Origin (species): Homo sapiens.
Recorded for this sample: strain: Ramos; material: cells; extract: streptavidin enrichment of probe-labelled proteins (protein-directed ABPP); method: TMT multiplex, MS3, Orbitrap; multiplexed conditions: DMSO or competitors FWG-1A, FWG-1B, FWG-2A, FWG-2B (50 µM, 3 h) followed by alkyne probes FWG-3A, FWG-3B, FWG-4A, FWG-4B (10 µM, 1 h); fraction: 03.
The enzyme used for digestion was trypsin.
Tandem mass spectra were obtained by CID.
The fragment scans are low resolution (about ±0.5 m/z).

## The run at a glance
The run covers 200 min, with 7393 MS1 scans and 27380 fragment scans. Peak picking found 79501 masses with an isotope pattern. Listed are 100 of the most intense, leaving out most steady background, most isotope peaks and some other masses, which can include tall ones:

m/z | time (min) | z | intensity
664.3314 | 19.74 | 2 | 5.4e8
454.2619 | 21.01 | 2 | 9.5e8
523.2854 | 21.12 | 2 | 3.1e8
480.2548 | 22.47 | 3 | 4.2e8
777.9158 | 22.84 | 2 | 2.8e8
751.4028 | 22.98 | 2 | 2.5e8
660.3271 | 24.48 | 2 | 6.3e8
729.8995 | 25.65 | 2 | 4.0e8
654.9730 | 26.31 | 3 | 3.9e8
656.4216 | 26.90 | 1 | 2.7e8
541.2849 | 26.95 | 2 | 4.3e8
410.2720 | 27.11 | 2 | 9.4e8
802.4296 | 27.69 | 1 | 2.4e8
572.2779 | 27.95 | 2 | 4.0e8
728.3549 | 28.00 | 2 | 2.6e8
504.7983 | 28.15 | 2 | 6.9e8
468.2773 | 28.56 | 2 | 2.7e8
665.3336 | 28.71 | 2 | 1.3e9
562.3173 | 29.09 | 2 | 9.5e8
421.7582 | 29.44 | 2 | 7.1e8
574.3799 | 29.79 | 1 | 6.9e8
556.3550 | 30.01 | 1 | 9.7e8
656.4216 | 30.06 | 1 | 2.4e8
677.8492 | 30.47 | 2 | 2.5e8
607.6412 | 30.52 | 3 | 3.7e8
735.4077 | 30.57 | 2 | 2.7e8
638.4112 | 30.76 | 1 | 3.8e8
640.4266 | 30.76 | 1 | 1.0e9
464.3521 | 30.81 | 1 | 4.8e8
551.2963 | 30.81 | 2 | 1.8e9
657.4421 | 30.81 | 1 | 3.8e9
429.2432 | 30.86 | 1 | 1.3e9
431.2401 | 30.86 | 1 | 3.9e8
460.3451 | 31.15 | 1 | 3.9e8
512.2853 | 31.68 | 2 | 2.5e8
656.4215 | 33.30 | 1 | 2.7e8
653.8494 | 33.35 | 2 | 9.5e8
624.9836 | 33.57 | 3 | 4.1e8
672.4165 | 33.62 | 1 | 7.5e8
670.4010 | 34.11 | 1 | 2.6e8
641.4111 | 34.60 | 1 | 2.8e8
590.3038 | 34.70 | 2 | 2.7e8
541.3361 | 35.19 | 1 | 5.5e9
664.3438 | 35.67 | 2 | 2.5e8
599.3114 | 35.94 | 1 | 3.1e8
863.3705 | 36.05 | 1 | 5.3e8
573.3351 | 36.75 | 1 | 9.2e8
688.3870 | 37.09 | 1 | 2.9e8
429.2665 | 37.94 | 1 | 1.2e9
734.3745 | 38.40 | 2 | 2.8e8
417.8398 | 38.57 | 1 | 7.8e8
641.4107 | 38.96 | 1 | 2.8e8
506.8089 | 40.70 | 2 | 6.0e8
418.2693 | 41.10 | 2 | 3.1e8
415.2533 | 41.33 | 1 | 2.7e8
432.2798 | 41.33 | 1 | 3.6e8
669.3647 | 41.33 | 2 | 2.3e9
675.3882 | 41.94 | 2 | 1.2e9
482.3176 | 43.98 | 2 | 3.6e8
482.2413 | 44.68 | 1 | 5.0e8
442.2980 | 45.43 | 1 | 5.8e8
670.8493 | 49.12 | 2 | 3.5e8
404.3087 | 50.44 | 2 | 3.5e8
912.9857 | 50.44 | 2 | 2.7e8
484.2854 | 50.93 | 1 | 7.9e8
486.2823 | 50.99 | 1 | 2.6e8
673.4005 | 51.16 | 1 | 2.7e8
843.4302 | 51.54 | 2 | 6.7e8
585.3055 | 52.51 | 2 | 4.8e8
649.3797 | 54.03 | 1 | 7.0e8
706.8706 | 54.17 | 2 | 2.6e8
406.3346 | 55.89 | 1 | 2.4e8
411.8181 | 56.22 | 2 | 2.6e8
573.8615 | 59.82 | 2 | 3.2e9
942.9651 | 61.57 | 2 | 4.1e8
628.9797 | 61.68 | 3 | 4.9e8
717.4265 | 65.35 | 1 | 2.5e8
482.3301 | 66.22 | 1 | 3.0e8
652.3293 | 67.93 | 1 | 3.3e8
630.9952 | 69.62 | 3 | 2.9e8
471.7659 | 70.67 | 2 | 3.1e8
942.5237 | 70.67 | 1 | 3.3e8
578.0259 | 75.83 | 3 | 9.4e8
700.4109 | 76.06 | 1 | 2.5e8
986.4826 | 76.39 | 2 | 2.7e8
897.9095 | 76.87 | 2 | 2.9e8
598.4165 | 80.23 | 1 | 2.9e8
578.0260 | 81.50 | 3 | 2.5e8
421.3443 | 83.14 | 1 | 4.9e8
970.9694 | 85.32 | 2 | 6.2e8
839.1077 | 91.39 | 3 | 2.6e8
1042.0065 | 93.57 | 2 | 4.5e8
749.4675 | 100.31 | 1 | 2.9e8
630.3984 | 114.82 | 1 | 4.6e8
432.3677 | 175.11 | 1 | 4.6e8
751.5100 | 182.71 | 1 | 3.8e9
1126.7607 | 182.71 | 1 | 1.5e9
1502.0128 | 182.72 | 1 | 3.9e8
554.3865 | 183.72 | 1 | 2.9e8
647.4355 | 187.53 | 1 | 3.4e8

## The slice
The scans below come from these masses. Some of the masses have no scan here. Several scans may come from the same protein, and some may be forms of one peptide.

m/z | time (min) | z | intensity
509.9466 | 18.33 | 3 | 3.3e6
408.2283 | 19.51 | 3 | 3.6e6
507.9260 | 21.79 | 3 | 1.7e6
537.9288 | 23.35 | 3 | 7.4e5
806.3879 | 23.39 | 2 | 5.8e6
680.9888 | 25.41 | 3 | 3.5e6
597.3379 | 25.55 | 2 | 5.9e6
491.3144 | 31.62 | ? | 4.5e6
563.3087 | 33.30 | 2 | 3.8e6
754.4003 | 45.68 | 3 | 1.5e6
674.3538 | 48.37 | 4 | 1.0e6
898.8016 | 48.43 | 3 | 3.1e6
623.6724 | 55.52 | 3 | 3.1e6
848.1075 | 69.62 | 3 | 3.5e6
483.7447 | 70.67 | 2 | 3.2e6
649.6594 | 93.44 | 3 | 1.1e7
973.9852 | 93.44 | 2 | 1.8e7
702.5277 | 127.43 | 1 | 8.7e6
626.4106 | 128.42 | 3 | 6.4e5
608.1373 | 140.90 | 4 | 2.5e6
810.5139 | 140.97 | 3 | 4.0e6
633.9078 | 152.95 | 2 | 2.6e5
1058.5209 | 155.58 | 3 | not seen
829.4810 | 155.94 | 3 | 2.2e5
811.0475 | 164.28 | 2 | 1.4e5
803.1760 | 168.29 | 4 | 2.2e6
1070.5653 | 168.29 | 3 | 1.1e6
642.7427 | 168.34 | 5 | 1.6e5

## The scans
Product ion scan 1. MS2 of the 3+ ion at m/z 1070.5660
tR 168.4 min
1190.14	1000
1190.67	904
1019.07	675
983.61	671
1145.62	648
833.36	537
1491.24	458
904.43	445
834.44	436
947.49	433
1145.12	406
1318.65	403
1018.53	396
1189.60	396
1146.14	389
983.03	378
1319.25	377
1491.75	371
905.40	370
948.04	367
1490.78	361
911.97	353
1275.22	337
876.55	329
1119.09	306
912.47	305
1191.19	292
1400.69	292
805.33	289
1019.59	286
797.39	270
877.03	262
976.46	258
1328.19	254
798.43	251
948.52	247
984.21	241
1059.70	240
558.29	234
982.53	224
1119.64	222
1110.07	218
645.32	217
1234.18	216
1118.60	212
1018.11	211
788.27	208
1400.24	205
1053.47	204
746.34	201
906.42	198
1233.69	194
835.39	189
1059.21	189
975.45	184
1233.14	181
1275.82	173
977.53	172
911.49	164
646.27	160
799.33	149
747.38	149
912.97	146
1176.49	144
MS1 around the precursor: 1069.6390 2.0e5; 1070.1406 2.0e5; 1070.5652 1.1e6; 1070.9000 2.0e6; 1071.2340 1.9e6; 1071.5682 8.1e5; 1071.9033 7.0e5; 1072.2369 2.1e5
Proposed peptide: (+304.21)-HLLPTSGAAATAAAAAAAAAAVTAASTSYYGR [0.90]
Fragment annotation:
558.29	y4
645.32	y5
746.34	y6
833.36	y7
904.43	y8
911.97	b18^2
947.49	b19^2
975.45	y9
983.03	b20^2
1018.53	b21^2
1118.60	b23^2
1189.60	b25^2
1233.14	b26^2
1328.19	y30^2

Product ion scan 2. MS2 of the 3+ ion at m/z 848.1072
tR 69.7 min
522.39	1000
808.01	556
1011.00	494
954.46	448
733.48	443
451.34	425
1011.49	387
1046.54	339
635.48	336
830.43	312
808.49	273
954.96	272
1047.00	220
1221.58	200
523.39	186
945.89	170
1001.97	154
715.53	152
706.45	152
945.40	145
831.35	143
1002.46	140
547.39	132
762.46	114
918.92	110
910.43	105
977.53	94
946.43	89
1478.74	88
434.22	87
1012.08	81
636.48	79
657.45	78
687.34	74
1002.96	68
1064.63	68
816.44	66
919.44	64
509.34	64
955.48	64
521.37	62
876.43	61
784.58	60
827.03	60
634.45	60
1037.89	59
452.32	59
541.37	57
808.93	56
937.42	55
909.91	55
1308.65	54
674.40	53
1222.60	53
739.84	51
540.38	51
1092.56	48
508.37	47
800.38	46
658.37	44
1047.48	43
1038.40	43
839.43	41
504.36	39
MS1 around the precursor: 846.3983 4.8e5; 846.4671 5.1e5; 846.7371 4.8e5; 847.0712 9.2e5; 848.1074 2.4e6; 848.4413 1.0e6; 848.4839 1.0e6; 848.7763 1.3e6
Proposed peptide: (+304.21)-ELSQNTDESGLNDEAIAK(+304.21) [0.99]
Fragment annotation:
434.22	b1
451.34	y1
452.32	y1 M+1
504.36	y2-H2O
522.39	y2
523.39	y2 M+1
547.39	b2
634.45	b3
635.48	y3
636.48	y3 M+1
674.40	b10-H2O^2
706.45	y4
739.84	b11^2
762.46	b4
876.43	b5
909.91	b14-H2O^2
918.92	b14^2
945.40	b15-H2O^2
954.46	b15^2
977.53	b6
1001.97	b16-H2O^2
1011.00	b16^2
1046.54	b17^2
1064.63	y7
1092.56	b7
1221.58	b8
1222.60	b8 M+1
1308.65	b9
1478.74	b11

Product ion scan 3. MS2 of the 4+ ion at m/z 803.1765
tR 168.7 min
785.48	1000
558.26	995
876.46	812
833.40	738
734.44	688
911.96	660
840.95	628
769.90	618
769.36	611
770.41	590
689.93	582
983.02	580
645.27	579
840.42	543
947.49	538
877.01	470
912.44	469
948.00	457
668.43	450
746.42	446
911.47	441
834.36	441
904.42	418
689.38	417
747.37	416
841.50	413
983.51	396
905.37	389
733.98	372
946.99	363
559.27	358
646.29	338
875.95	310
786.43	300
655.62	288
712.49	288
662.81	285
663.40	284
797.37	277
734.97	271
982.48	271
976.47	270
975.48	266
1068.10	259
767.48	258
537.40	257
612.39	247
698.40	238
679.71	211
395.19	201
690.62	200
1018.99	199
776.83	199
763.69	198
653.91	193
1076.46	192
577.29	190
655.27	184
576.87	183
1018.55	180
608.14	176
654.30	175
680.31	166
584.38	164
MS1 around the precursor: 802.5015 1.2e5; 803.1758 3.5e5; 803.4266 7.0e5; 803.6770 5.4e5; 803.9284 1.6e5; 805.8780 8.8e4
Same neutral mass as scan 1, in a different charge state and at about the same time. Recurring here: scan 1's b20^2, b21^2, y4, y5, y6, y7, y8 and y9.
Proposed peptide: (+304.21)-HLLPTSGAAATAAAAAAAAAAVTAASTSYYGR [0.99]
Fragment annotation:
395.19	y3
537.40	b2-H2O
558.26	y4
559.27	y4 M+1
577.29	b9^2
612.39	b10^2
645.27	y5
662.81	b11^2
668.43	b3
698.40	b12^2
733.98	b13^2
746.42	y6
833.40	y7
834.36	y7 M+1
840.95	b16^2
876.46	b17^2
904.42	y8
911.96	b18^2
947.49	b19^2
975.48	y9
983.02	b20^2
1018.55	b21^2
1068.10	b22^2
1076.46	y10

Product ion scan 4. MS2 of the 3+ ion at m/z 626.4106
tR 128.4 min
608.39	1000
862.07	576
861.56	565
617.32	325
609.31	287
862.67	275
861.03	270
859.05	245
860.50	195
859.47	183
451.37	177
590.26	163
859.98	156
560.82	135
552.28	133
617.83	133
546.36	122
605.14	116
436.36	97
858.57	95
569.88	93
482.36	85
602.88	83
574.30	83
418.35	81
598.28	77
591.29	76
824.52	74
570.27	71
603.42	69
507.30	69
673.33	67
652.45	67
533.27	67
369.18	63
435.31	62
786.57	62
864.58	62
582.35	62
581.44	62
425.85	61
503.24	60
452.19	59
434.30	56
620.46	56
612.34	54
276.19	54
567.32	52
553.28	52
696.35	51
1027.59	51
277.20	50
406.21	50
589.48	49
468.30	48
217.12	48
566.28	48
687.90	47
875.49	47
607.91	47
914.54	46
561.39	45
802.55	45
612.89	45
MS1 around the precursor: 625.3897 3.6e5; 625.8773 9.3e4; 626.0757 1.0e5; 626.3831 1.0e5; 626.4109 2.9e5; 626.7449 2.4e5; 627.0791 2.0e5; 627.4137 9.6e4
Proposed peptide: (+304.21)-K(+304.21)ILQLVATGAVR [0.90]
Fragment annotation:
482.36	b3^2
503.24	y5
546.36	b4^2
574.30	y6
602.88	b5^2
652.45	b6^2
673.33	y7
786.57	y8
802.55	b10^2
914.54	y9
1027.59	y10

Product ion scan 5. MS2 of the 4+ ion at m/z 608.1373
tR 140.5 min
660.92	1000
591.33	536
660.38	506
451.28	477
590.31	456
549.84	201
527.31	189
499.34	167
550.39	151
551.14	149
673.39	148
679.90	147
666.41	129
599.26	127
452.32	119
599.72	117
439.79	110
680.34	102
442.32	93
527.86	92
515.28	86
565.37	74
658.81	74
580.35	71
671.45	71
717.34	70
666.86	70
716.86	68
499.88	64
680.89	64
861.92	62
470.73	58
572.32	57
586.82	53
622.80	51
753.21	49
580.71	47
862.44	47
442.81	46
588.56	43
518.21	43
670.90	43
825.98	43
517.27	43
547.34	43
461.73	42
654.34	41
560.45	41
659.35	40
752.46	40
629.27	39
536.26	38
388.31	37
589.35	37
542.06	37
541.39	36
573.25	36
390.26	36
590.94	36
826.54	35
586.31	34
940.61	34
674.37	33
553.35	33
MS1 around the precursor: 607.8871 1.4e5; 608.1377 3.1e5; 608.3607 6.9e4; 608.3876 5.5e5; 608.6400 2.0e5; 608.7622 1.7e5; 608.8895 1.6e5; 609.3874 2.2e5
Proposed peptide: (+304.21)-AAILPTSIFLTNK(+304.21)K(+304.21) [0.99]
Fragment annotation:
442.32	y2^2
451.28	y1
452.32	y1 M+1
499.34	y3^2
527.31	b8-H2O^2
549.84	y4^2
560.45	b3
666.41	b10^2
673.39	b4
674.37	b4 M+1

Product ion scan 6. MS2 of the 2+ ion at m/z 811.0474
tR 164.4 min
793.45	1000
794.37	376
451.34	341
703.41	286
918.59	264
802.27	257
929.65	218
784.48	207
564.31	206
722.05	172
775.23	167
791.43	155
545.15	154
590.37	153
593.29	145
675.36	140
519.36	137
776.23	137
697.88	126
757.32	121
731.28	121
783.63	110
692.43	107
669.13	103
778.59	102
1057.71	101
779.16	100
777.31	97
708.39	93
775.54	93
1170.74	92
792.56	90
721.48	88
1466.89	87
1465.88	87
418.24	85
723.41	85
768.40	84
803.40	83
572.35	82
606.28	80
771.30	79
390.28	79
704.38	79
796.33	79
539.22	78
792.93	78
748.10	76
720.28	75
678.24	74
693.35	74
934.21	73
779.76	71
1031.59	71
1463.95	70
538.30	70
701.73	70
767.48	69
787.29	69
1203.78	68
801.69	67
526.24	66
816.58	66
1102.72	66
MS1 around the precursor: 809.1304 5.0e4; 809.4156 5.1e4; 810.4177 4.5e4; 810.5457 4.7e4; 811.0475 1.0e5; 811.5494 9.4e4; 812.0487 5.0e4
Proposed peptide: (+304.21)-LTAILLQIK(+304.21) [0.99]
Fragment annotation:
390.28	a1
418.24	b1
451.34	y1
519.36	b2
564.31	y2
572.35	b3-H2O
590.37	b3
675.36	y3-NH3 or a4
692.43	y3
703.41	b4
704.38	b4 M+1
802.27	precursor-H2O^2
816.58	b5
918.59	y5
929.65	b6
1031.59	y6
1057.71	b7
1102.72	y7
1170.74	b8
1203.78	y8

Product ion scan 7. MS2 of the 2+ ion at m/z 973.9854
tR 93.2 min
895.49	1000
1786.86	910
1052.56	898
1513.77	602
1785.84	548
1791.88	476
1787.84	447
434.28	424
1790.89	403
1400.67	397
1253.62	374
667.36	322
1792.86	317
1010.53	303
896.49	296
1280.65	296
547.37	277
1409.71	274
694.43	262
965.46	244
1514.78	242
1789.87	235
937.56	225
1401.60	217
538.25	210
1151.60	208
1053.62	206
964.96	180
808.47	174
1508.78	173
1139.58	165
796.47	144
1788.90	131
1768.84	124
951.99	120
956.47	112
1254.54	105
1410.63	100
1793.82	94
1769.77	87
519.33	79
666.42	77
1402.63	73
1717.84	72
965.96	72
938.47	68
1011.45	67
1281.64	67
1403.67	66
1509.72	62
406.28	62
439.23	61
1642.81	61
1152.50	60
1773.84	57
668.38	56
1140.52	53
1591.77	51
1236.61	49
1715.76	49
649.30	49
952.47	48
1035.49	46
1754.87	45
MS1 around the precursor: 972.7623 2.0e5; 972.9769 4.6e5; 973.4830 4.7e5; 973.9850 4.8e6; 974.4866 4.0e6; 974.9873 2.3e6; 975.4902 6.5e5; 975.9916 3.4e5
Proposed peptide: (+304.21)-ELFNEDVEEVTYR [0.99]
Fragment annotation:
406.28	a1
434.28	b1
439.23	y3
519.33	a2
538.25	y4
547.37	b2
649.30	y5-H2O
666.42	a3
667.36	y5
668.38	y5 M+1
694.43	b3
796.47	y6
808.47	b4
895.49	y7
896.49	y7 M+1
937.56	b5
938.47	b5 M+1
964.96	precursor-H2O^2
1010.53	y8
1011.45	y8 M+1
1035.49	b6-NH3
1052.56	b6
1053.62	b6 M+1
1139.58	y9
1140.52	y9 M+1
1151.60	b7
1152.50	b7 M+1
1236.61	y10-NH3
1253.62	y10
1254.54	y10 M+1
1280.65	b8
1281.64	b8 M+1
1400.67	y11
1401.60	y11 M+1
1409.71	b9
1410.63	b9 M+1
1508.78	b10
1509.72	b10 M+1
1513.77	y12
1514.78	y12 M+1
1591.77	b11-H2O
1754.87	b12-H2O

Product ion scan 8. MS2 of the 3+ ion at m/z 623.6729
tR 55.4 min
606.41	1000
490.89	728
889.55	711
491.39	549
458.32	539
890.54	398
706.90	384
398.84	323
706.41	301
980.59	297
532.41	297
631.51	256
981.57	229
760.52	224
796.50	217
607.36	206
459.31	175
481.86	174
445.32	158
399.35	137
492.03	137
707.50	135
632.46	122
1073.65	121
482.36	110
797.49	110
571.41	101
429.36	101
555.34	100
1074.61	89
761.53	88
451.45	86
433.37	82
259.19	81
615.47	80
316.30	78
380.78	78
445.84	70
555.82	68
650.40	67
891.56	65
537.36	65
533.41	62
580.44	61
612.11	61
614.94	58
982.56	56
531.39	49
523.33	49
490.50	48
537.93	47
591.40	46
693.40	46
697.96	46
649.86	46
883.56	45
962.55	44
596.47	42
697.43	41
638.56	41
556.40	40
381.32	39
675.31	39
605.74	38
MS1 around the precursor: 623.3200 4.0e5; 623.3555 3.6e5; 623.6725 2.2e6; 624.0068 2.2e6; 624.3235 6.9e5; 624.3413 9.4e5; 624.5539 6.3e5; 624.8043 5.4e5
Proposed peptide: (+304.21)-QVVEEPSPQLPADR [0.99]
Fragment annotation:
398.84	y7^2
433.37	b1
445.32	b5^2
458.32	y4
459.31	y4 M+1
481.86	y9-H2O^2
490.89	y9^2
532.41	b2
533.41	b2 M+1
537.36	b7^2
555.34	y10^2
571.41	y5
631.51	b3
632.46	b3 M+1
649.86	b9^2
697.43	b10-H2O^2
706.41	b10^2
760.52	b4
761.53	b4 M+1
796.50	y7
797.49	y7 M+1
883.56	y8
889.55	b5
890.54	b5 M+1
962.55	y9-H2O
980.59	y9
981.57	y9 M+1
1073.65	b7
1074.61	b7 M+1

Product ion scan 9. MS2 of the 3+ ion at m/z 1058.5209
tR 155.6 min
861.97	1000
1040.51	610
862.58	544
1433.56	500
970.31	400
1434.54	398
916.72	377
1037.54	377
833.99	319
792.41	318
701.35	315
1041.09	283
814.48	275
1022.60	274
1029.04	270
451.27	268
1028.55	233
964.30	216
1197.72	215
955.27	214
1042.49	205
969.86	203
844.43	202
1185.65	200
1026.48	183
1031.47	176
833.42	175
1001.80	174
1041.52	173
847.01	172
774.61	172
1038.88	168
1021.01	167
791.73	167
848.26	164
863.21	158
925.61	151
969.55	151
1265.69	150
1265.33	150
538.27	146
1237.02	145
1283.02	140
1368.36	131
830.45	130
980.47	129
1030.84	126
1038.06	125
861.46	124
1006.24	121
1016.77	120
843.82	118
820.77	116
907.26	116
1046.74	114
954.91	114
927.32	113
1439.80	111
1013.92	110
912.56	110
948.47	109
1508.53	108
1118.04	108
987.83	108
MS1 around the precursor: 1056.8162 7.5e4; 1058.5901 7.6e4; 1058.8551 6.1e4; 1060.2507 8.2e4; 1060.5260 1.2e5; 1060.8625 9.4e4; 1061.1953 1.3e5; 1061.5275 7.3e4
Proposed peptide: (+42.01)-M(+15.99)ESSSSSNSYFSVGPTSPSAVVLLYSK(+304.21) [0.90]
Fragment annotation:
451.27	y1
538.27	y2
701.35	y3
814.48	y4
833.99	y13^2
861.97	y14^2
927.32	a9
954.91	y16^2
955.27	b9
980.47	b19-H2O^2
1026.48	y6
1029.04	y17^2
1237.02	b24^2
1265.33	b11
1265.69	y9-H2O
1508.53	b14

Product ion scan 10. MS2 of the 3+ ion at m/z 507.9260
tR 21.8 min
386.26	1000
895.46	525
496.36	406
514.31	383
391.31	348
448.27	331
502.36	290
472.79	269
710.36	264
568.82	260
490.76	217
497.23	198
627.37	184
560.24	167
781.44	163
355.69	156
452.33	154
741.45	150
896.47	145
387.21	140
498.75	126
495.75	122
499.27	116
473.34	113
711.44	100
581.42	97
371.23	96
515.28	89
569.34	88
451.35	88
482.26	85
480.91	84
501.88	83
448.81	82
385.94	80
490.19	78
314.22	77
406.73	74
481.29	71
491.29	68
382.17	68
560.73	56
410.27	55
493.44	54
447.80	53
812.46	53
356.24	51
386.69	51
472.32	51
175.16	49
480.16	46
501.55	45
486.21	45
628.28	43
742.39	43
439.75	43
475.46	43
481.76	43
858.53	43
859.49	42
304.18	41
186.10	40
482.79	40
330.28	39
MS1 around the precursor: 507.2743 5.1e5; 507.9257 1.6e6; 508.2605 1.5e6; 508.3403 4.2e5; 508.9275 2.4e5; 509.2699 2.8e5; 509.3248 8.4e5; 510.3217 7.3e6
Proposed peptide: (+304.21)-M(+15.99)EEANIQPNR [0.99]
Fragment annotation:
175.16	y1
314.22	y5^2
371.23	y6^2
386.26	y3
391.31	b4^2
406.73	y7^2
448.27	b5^2
452.33	b1
495.75	b6-H2O^2
502.36	precursor-H2O^3
514.31	y4
515.28	y4 M+1
568.82	b7^2
581.42	b2
627.37	y5
628.28	y5 M+1
710.36	b3
711.44	b3 M+1
741.45	y6
742.39	y6 M+1
781.44	b4
812.46	y7
895.46	b5
896.47	b5 M+1

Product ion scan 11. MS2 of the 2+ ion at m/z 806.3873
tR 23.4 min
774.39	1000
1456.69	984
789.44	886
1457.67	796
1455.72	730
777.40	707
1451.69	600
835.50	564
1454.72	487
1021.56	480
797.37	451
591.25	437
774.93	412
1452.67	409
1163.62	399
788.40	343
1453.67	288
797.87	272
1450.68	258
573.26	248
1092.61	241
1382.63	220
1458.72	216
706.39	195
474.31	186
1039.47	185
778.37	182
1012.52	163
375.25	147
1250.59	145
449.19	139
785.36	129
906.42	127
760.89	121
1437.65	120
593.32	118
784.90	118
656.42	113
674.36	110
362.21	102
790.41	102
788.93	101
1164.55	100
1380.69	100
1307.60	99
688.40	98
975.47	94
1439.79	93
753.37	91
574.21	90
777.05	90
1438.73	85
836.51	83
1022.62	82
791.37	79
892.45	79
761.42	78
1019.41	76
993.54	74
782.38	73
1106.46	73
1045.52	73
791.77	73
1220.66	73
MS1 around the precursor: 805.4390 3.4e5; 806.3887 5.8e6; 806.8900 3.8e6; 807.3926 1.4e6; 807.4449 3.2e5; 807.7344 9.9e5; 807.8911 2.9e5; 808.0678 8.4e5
Proposed peptide: (+304.21)-GSGSLEGEAAGC(+57.02)GR [0.99]
Fragment annotation:
362.21	b1
375.25	y3-NH3
449.19	y4
573.26	y6-H2O
574.21	y6-H2O M+1
591.25	y6
593.32	b4
688.40	b5-H2O
706.39	b5
777.40	y8
778.37	y8 M+1
797.37	precursor-H2O^2
835.50	b6
836.51	b6 M+1
892.45	b7
906.42	y9
993.54	a8
1019.41	y10
1021.56	b8
1022.62	b8 M+1
1092.61	b9
1106.46	y11
1163.62	y12 or b10
1220.66	b11
1250.59	y13
1380.69	b12
1437.65	b13
1438.73	b13 M+1

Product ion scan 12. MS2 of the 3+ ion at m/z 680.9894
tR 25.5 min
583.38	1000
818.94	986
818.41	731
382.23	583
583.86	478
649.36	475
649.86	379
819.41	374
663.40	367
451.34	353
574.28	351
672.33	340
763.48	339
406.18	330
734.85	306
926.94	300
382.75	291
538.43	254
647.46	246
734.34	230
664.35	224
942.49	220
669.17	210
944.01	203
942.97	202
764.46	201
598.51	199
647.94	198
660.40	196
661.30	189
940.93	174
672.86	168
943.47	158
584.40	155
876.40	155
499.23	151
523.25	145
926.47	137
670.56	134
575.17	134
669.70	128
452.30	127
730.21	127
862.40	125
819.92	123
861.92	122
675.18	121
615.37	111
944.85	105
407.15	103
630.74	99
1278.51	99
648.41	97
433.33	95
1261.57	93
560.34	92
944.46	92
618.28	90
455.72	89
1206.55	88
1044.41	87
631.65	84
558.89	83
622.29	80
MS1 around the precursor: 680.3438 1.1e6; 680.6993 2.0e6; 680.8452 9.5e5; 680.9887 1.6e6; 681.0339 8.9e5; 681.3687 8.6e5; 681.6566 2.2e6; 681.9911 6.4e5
Proposed peptide: (+42.01)-M(+15.99)ESPASSQPASM(+15.99)PQSK(+304.21) [0.99]
Fragment annotation:
382.23	y4^2
406.18	b3
407.15	b3 M+1
433.33	y1-H2O
451.34	y1
452.30	y1 M+1
538.43	y2
574.28	b5
575.17	b5 M+1
583.38	y8^2
630.74	b12-H2O^2
647.46	y9^2
675.18	precursor-H2O^3
734.85	y11^2
763.48	y4
764.46	y4 M+1
818.41	y13^2
861.92	y14^2
876.40	b8
926.94	y15^2
1044.41	b10
1278.51	b12

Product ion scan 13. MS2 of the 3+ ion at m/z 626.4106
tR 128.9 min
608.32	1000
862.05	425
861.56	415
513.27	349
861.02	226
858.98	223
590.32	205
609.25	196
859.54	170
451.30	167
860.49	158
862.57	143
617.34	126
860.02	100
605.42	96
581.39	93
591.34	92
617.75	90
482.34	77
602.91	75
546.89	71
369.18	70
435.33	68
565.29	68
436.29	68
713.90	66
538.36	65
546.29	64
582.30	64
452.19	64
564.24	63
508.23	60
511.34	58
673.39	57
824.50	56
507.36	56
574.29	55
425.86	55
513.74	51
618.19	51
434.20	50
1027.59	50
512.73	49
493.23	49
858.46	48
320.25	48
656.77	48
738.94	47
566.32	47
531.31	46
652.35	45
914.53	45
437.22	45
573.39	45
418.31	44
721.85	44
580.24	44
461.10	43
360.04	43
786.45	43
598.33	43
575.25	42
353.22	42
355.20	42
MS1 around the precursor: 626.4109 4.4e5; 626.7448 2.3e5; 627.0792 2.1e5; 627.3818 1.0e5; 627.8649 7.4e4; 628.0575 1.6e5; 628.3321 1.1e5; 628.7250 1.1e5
Same precursor as scan 4 and at about the same time. Shared peaks include scan 4's y6, y7, y8, y9 and y10.
Proposed peptide: (+304.21)-K(+304.21)ILQLVATGAVR [0.90]
Fragment annotation:
574.29	y6
673.39	y7
786.45	y8
914.53	y9
1027.59	y10

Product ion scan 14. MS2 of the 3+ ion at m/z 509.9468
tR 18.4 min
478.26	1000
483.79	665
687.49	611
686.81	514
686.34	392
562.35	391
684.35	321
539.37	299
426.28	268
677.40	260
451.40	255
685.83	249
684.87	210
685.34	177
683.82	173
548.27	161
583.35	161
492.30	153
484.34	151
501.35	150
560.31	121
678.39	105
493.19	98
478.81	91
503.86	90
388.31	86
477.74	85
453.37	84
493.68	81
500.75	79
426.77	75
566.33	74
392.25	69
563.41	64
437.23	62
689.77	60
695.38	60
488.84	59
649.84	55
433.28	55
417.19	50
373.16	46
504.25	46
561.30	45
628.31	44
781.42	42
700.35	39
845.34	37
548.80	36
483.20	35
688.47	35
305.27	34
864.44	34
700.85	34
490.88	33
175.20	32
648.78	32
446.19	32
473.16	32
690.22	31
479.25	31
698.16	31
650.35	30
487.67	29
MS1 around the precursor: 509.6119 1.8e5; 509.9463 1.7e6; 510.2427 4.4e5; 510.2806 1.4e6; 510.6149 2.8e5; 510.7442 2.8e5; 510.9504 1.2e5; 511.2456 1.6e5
Proposed peptide: (+304.21)-GAEDREDK(+304.21) [0.99]
Fragment annotation:
426.28	y4^2
433.28	b2
451.40	y1
483.79	y5^2
539.37	b7^2 or y6-H2O^2
548.27	y6^2 or y2-H2O
562.35	b3
563.41	b3 M+1
566.33	y2
677.40	b4
678.39	b4 M+1
695.38	y3

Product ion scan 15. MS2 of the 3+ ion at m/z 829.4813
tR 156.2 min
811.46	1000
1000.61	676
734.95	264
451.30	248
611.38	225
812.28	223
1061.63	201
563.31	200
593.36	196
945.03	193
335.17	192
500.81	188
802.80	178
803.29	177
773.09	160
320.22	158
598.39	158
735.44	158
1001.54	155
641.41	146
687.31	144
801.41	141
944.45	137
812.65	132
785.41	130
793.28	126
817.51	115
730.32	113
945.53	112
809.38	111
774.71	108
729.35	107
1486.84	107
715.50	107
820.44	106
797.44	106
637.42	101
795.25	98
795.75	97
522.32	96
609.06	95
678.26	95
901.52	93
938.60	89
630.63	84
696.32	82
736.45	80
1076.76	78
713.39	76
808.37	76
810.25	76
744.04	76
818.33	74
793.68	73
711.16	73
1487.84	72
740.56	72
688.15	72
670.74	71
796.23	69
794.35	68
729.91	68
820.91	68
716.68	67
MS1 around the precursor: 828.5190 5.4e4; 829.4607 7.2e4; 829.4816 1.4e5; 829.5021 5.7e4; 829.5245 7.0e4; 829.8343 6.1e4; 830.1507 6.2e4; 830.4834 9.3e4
Proposed peptide: (+304.21)-VLVVSVC(+57.02)PQSLPYFAAK(+304.21) [0.99]
Fragment annotation:
451.30	y1
500.81	y6^2
522.32	y2
593.36	y3
598.39	b3-H2O
687.31	b10^2
713.39	y10^2
715.50	b4
734.95	b11-H2O^2
740.56	y4
744.04	b11^2
793.28	y11^2
901.52	b6
938.60	b14-H2O^2
1000.61	y6
1001.54	y6 M+1
1061.63	b7
1486.84	b11
1487.84	b11 M+1

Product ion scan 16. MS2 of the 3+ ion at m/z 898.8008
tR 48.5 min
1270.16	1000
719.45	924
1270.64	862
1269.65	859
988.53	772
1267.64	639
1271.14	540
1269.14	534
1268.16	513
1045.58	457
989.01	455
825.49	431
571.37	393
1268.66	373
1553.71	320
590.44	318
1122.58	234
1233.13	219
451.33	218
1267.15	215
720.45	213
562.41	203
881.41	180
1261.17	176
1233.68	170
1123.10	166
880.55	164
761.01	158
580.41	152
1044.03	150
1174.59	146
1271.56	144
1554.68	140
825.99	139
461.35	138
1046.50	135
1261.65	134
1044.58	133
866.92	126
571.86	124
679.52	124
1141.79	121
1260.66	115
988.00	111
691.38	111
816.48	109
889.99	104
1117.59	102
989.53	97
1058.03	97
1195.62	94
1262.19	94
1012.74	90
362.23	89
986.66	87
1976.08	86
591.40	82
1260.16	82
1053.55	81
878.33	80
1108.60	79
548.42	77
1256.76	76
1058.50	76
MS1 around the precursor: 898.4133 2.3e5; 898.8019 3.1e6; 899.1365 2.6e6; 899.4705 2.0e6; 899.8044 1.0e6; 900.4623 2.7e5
Proposed peptide: (+304.21)-GVEEPGGDEYTDEK(+304.21)EK(+304.21) [0.99]
Fragment annotation:
362.23	b1
451.33	y1
461.35	b2
562.41	a3 or y2-H2O
571.37	y4^2
580.41	y2
590.44	b3
591.40	b3 M+1
679.52	y6^2
719.45	b4
720.45	b4 M+1
761.01	y7^2
816.48	b5
825.49	y8^2
988.53	y12^2
1012.74	y3
1044.03	y13-H2O^2
1045.58	b8
1046.50	b8 M+1
1058.03	b14^2
1108.60	y14-H2O^2
1117.59	y14^2
1122.58	b15^2
1141.79	y4
1174.59	b9
1256.76	y5
1553.71	b12
1554.68	b12 M+1
1976.08	y12

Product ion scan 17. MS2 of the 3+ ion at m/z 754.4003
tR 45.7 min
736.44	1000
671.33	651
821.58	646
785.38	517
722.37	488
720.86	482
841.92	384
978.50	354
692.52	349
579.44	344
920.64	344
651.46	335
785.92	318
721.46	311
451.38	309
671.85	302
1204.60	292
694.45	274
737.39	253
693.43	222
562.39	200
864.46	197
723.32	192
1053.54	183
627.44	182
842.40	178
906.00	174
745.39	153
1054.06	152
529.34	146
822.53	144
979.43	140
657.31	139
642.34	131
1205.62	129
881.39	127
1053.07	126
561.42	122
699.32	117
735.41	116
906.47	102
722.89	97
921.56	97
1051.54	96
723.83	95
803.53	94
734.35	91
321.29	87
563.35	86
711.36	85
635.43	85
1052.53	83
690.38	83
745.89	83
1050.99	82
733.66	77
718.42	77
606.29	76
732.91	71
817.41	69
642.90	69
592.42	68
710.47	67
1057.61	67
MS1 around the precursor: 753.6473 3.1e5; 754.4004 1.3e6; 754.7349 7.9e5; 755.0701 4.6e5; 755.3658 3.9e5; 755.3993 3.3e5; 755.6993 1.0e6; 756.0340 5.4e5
Proposed peptide: (+304.21)-TAEEENPEHVEIQK(+304.21) [0.99]
Fragment annotation:
451.38	y1
529.34	y6^2 or b7-H2O^2
561.42	y2-H2O
562.39	y2-NH3
563.35	y2-NH3 M+1
579.44	y2
606.29	b3
642.34	y8^2
671.33	b9^2
692.52	y3
699.32	y9^2
718.42	b4-NH3
720.86	b10^2
735.41	b4
785.38	b11^2
803.53	y4-H2O
821.58	y4
822.53	y4 M+1
841.92	b12^2
864.46	b5
906.00	b13^2
920.64	y5
921.56	y5 M+1
978.50	b6
979.43	b6 M+1
1204.60	b8
1205.62	b8 M+1

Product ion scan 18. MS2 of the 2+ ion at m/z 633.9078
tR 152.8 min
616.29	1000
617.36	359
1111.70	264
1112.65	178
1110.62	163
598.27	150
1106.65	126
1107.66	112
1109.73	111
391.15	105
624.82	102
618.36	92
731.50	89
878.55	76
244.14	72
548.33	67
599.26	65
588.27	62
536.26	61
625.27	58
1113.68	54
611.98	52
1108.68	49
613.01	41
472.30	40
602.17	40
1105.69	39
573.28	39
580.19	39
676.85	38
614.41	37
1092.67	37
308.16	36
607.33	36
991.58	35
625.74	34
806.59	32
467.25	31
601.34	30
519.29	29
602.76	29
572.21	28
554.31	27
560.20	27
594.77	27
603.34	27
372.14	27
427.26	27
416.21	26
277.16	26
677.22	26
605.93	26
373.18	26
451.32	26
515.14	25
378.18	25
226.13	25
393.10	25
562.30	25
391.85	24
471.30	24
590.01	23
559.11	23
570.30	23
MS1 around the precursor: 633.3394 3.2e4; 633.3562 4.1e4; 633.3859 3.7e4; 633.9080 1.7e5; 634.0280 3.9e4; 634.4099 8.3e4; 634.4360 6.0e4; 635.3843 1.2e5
Proposed peptide: (+304.21)-SILLFLTR [0.90]
Fragment annotation:
519.29	y4-NH3
536.26	y4
624.82	precursor-H2O^2
731.50	b4
878.55	b5
991.58	b6
1092.67	b7

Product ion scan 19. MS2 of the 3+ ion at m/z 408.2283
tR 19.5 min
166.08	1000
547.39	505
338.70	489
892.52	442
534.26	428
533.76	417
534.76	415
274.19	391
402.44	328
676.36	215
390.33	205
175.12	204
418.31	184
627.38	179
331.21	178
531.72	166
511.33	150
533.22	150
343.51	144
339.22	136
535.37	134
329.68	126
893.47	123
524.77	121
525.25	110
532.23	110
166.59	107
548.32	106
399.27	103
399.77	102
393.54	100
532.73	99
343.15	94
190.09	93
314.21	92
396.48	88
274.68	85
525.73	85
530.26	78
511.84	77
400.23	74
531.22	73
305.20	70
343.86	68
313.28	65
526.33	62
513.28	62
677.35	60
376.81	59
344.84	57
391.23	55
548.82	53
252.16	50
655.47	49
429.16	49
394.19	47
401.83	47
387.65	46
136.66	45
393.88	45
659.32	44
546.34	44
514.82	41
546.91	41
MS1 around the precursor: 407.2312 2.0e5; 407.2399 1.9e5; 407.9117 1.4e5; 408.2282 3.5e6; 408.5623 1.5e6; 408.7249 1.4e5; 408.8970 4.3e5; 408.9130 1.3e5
Proposed peptide: (+304.21)-LEETDRR [0.95]
Fragment annotation:
166.08	y2^2
175.12	y1
274.19	y4^2
313.28	y2-H2O
314.21	y2-NH3
331.21	y2
338.70	y5^2
390.33	a1
394.19	y6-H2O^2
402.44	precursor-H2O^3
418.31	b1
524.77	b6^2
547.39	b2 or y4
676.36	y5 or b3
892.52	b5
893.47	b5 M+1

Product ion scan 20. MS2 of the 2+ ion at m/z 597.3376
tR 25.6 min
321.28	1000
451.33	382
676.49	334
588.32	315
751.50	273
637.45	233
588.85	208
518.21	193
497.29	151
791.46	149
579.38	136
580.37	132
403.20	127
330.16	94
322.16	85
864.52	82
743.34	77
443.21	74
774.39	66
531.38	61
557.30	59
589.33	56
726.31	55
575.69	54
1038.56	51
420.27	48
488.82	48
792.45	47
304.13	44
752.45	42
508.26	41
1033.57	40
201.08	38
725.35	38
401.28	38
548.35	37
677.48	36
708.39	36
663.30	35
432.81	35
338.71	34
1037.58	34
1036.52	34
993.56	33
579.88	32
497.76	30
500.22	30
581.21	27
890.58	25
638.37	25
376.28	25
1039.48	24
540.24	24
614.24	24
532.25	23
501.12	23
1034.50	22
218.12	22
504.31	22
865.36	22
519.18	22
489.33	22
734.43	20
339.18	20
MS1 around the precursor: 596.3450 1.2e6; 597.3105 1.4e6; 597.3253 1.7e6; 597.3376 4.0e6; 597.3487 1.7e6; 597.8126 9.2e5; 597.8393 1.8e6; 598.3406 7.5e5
Proposed peptide: TVEINGEK(+304.21) [0.99]
Fragment annotation:
201.08	b2
330.16	b3
432.81	y5^2
443.21	b4
451.33	y1
497.29	y6^2
540.24	b5-NH3
557.30	b5
580.37	y2
581.21	y2 M+1
588.32	precursor-H2O^2
614.24	b6
637.45	y3
638.37	y3 M+1
725.35	b7-H2O
726.31	b7-NH3
734.43	y4-NH3
743.34	b7
751.50	y4
752.45	y4 M+1
864.52	y5
865.36	y5 M+1
993.56	y6

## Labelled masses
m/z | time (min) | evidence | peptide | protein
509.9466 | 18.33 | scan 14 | (+304.21)-GAEDREDK(+304.21) | ARHGAP30
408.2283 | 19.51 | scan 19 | (+304.21)-LEETDRR | QARS1
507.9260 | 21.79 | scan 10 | (+304.21)-M(+15.99)EEANIQPNR | LRPPRC
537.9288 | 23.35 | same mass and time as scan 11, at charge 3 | (+304.21)-GSGSLEGEAAGC(+57.02)GR | ARHGAP30
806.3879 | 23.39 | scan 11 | (+304.21)-GSGSLEGEAAGC(+57.02)GR | ARHGAP30
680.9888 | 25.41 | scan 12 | (+42.01)-M(+15.99)ESPASSQPASM(+15.99)PQSK(+304.21) | MAP2K3
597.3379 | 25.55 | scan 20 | TVEINGEK(+304.21) | RAB30 (or a close relative)
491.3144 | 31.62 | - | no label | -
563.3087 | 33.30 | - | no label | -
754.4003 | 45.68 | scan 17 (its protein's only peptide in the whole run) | (+304.21)-TAEEENPEHVEIQK(+304.21) | MPHOSPH10 (rests on one peptide)
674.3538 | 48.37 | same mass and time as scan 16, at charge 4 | (+304.21)-GVEEPGGDEYTDEK(+304.21)EK(+304.21) | ARHGAP30
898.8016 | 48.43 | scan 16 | (+304.21)-GVEEPGGDEYTDEK(+304.21)EK(+304.21) | ARHGAP30
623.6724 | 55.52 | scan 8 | (+304.21)-QVVEEPSPQLPADR | MAP2K3
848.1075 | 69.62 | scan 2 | (+304.21)-ELSQNTDESGLNDEAIAK(+304.21) | RFC1
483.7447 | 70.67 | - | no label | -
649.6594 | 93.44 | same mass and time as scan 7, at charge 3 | (+304.21)-ELFNEDVEEVTYR | NARF
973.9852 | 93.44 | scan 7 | (+304.21)-ELFNEDVEEVTYR | NARF
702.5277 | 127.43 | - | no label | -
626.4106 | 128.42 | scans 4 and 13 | (+304.21)-K(+304.21)ILQLVATGAVR | QARS1
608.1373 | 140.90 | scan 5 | (+304.21)-AAILPTSIFLTNK(+304.21)K(+304.21) | PRMT5
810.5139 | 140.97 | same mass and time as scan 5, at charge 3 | (+304.21)-AAILPTSIFLTNK(+304.21)K(+304.21) | PRMT5
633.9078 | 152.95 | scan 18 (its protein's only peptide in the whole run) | (+304.21)-SILLFLTR | TMEM39B (rests on one peptide)
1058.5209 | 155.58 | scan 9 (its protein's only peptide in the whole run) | (+42.01)-M(+15.99)ESSSSSNSYFSVGPTSPSAVVLLYSK(+304.21) | GNPAT (rests on one peptide)
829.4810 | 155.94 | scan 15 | (+304.21)-VLVVSVC(+57.02)PQSLPYFAAK(+304.21) | NARF
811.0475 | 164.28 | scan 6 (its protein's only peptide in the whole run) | (+304.21)-LTAILLQIK(+304.21) | LIN9 (rests on one peptide)
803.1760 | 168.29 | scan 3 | (+304.21)-HLLPTSGAAATAAAAAAAAAAVTAASTSYYGR | RBM4
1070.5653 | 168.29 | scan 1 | (+304.21)-HLLPTSGAAATAAAAAAAAAAVTAASTSYYGR | RBM4
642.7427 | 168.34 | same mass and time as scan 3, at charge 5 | (+304.21)-HLLPTSGAAATAAAAAAAAAAVTAASTSYYGR | RBM4

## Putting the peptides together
- Scans 4, 13 and 19: 2 peptides of Glutamine--tRNA ligase (QARS1, P47897). These scans cover residues 196-202 and 498-509 of its 775 residues.
- Scans 7 and 15: 2 peptides of Nuclear prelamin A recognition factor (NARF, Q9UHQ1). These scans cover residues 93-109 and 309-321 of its 456 residues.
- Scans 8 and 12: 2 peptides of Dual specificity mitogen-activated protein kinase kinase 3 (MAP2K3, P46734). These scans cover residues 1-16 and 280-293 of its 347 residues.
- Scans 11, 14 and 16: 3 peptides of Rho GTPase-activating protein 30 (ARHGAP30, Q7Z6I6). These scans cover residues 309-316, 629-642 and 733-748 of its 1101 residues.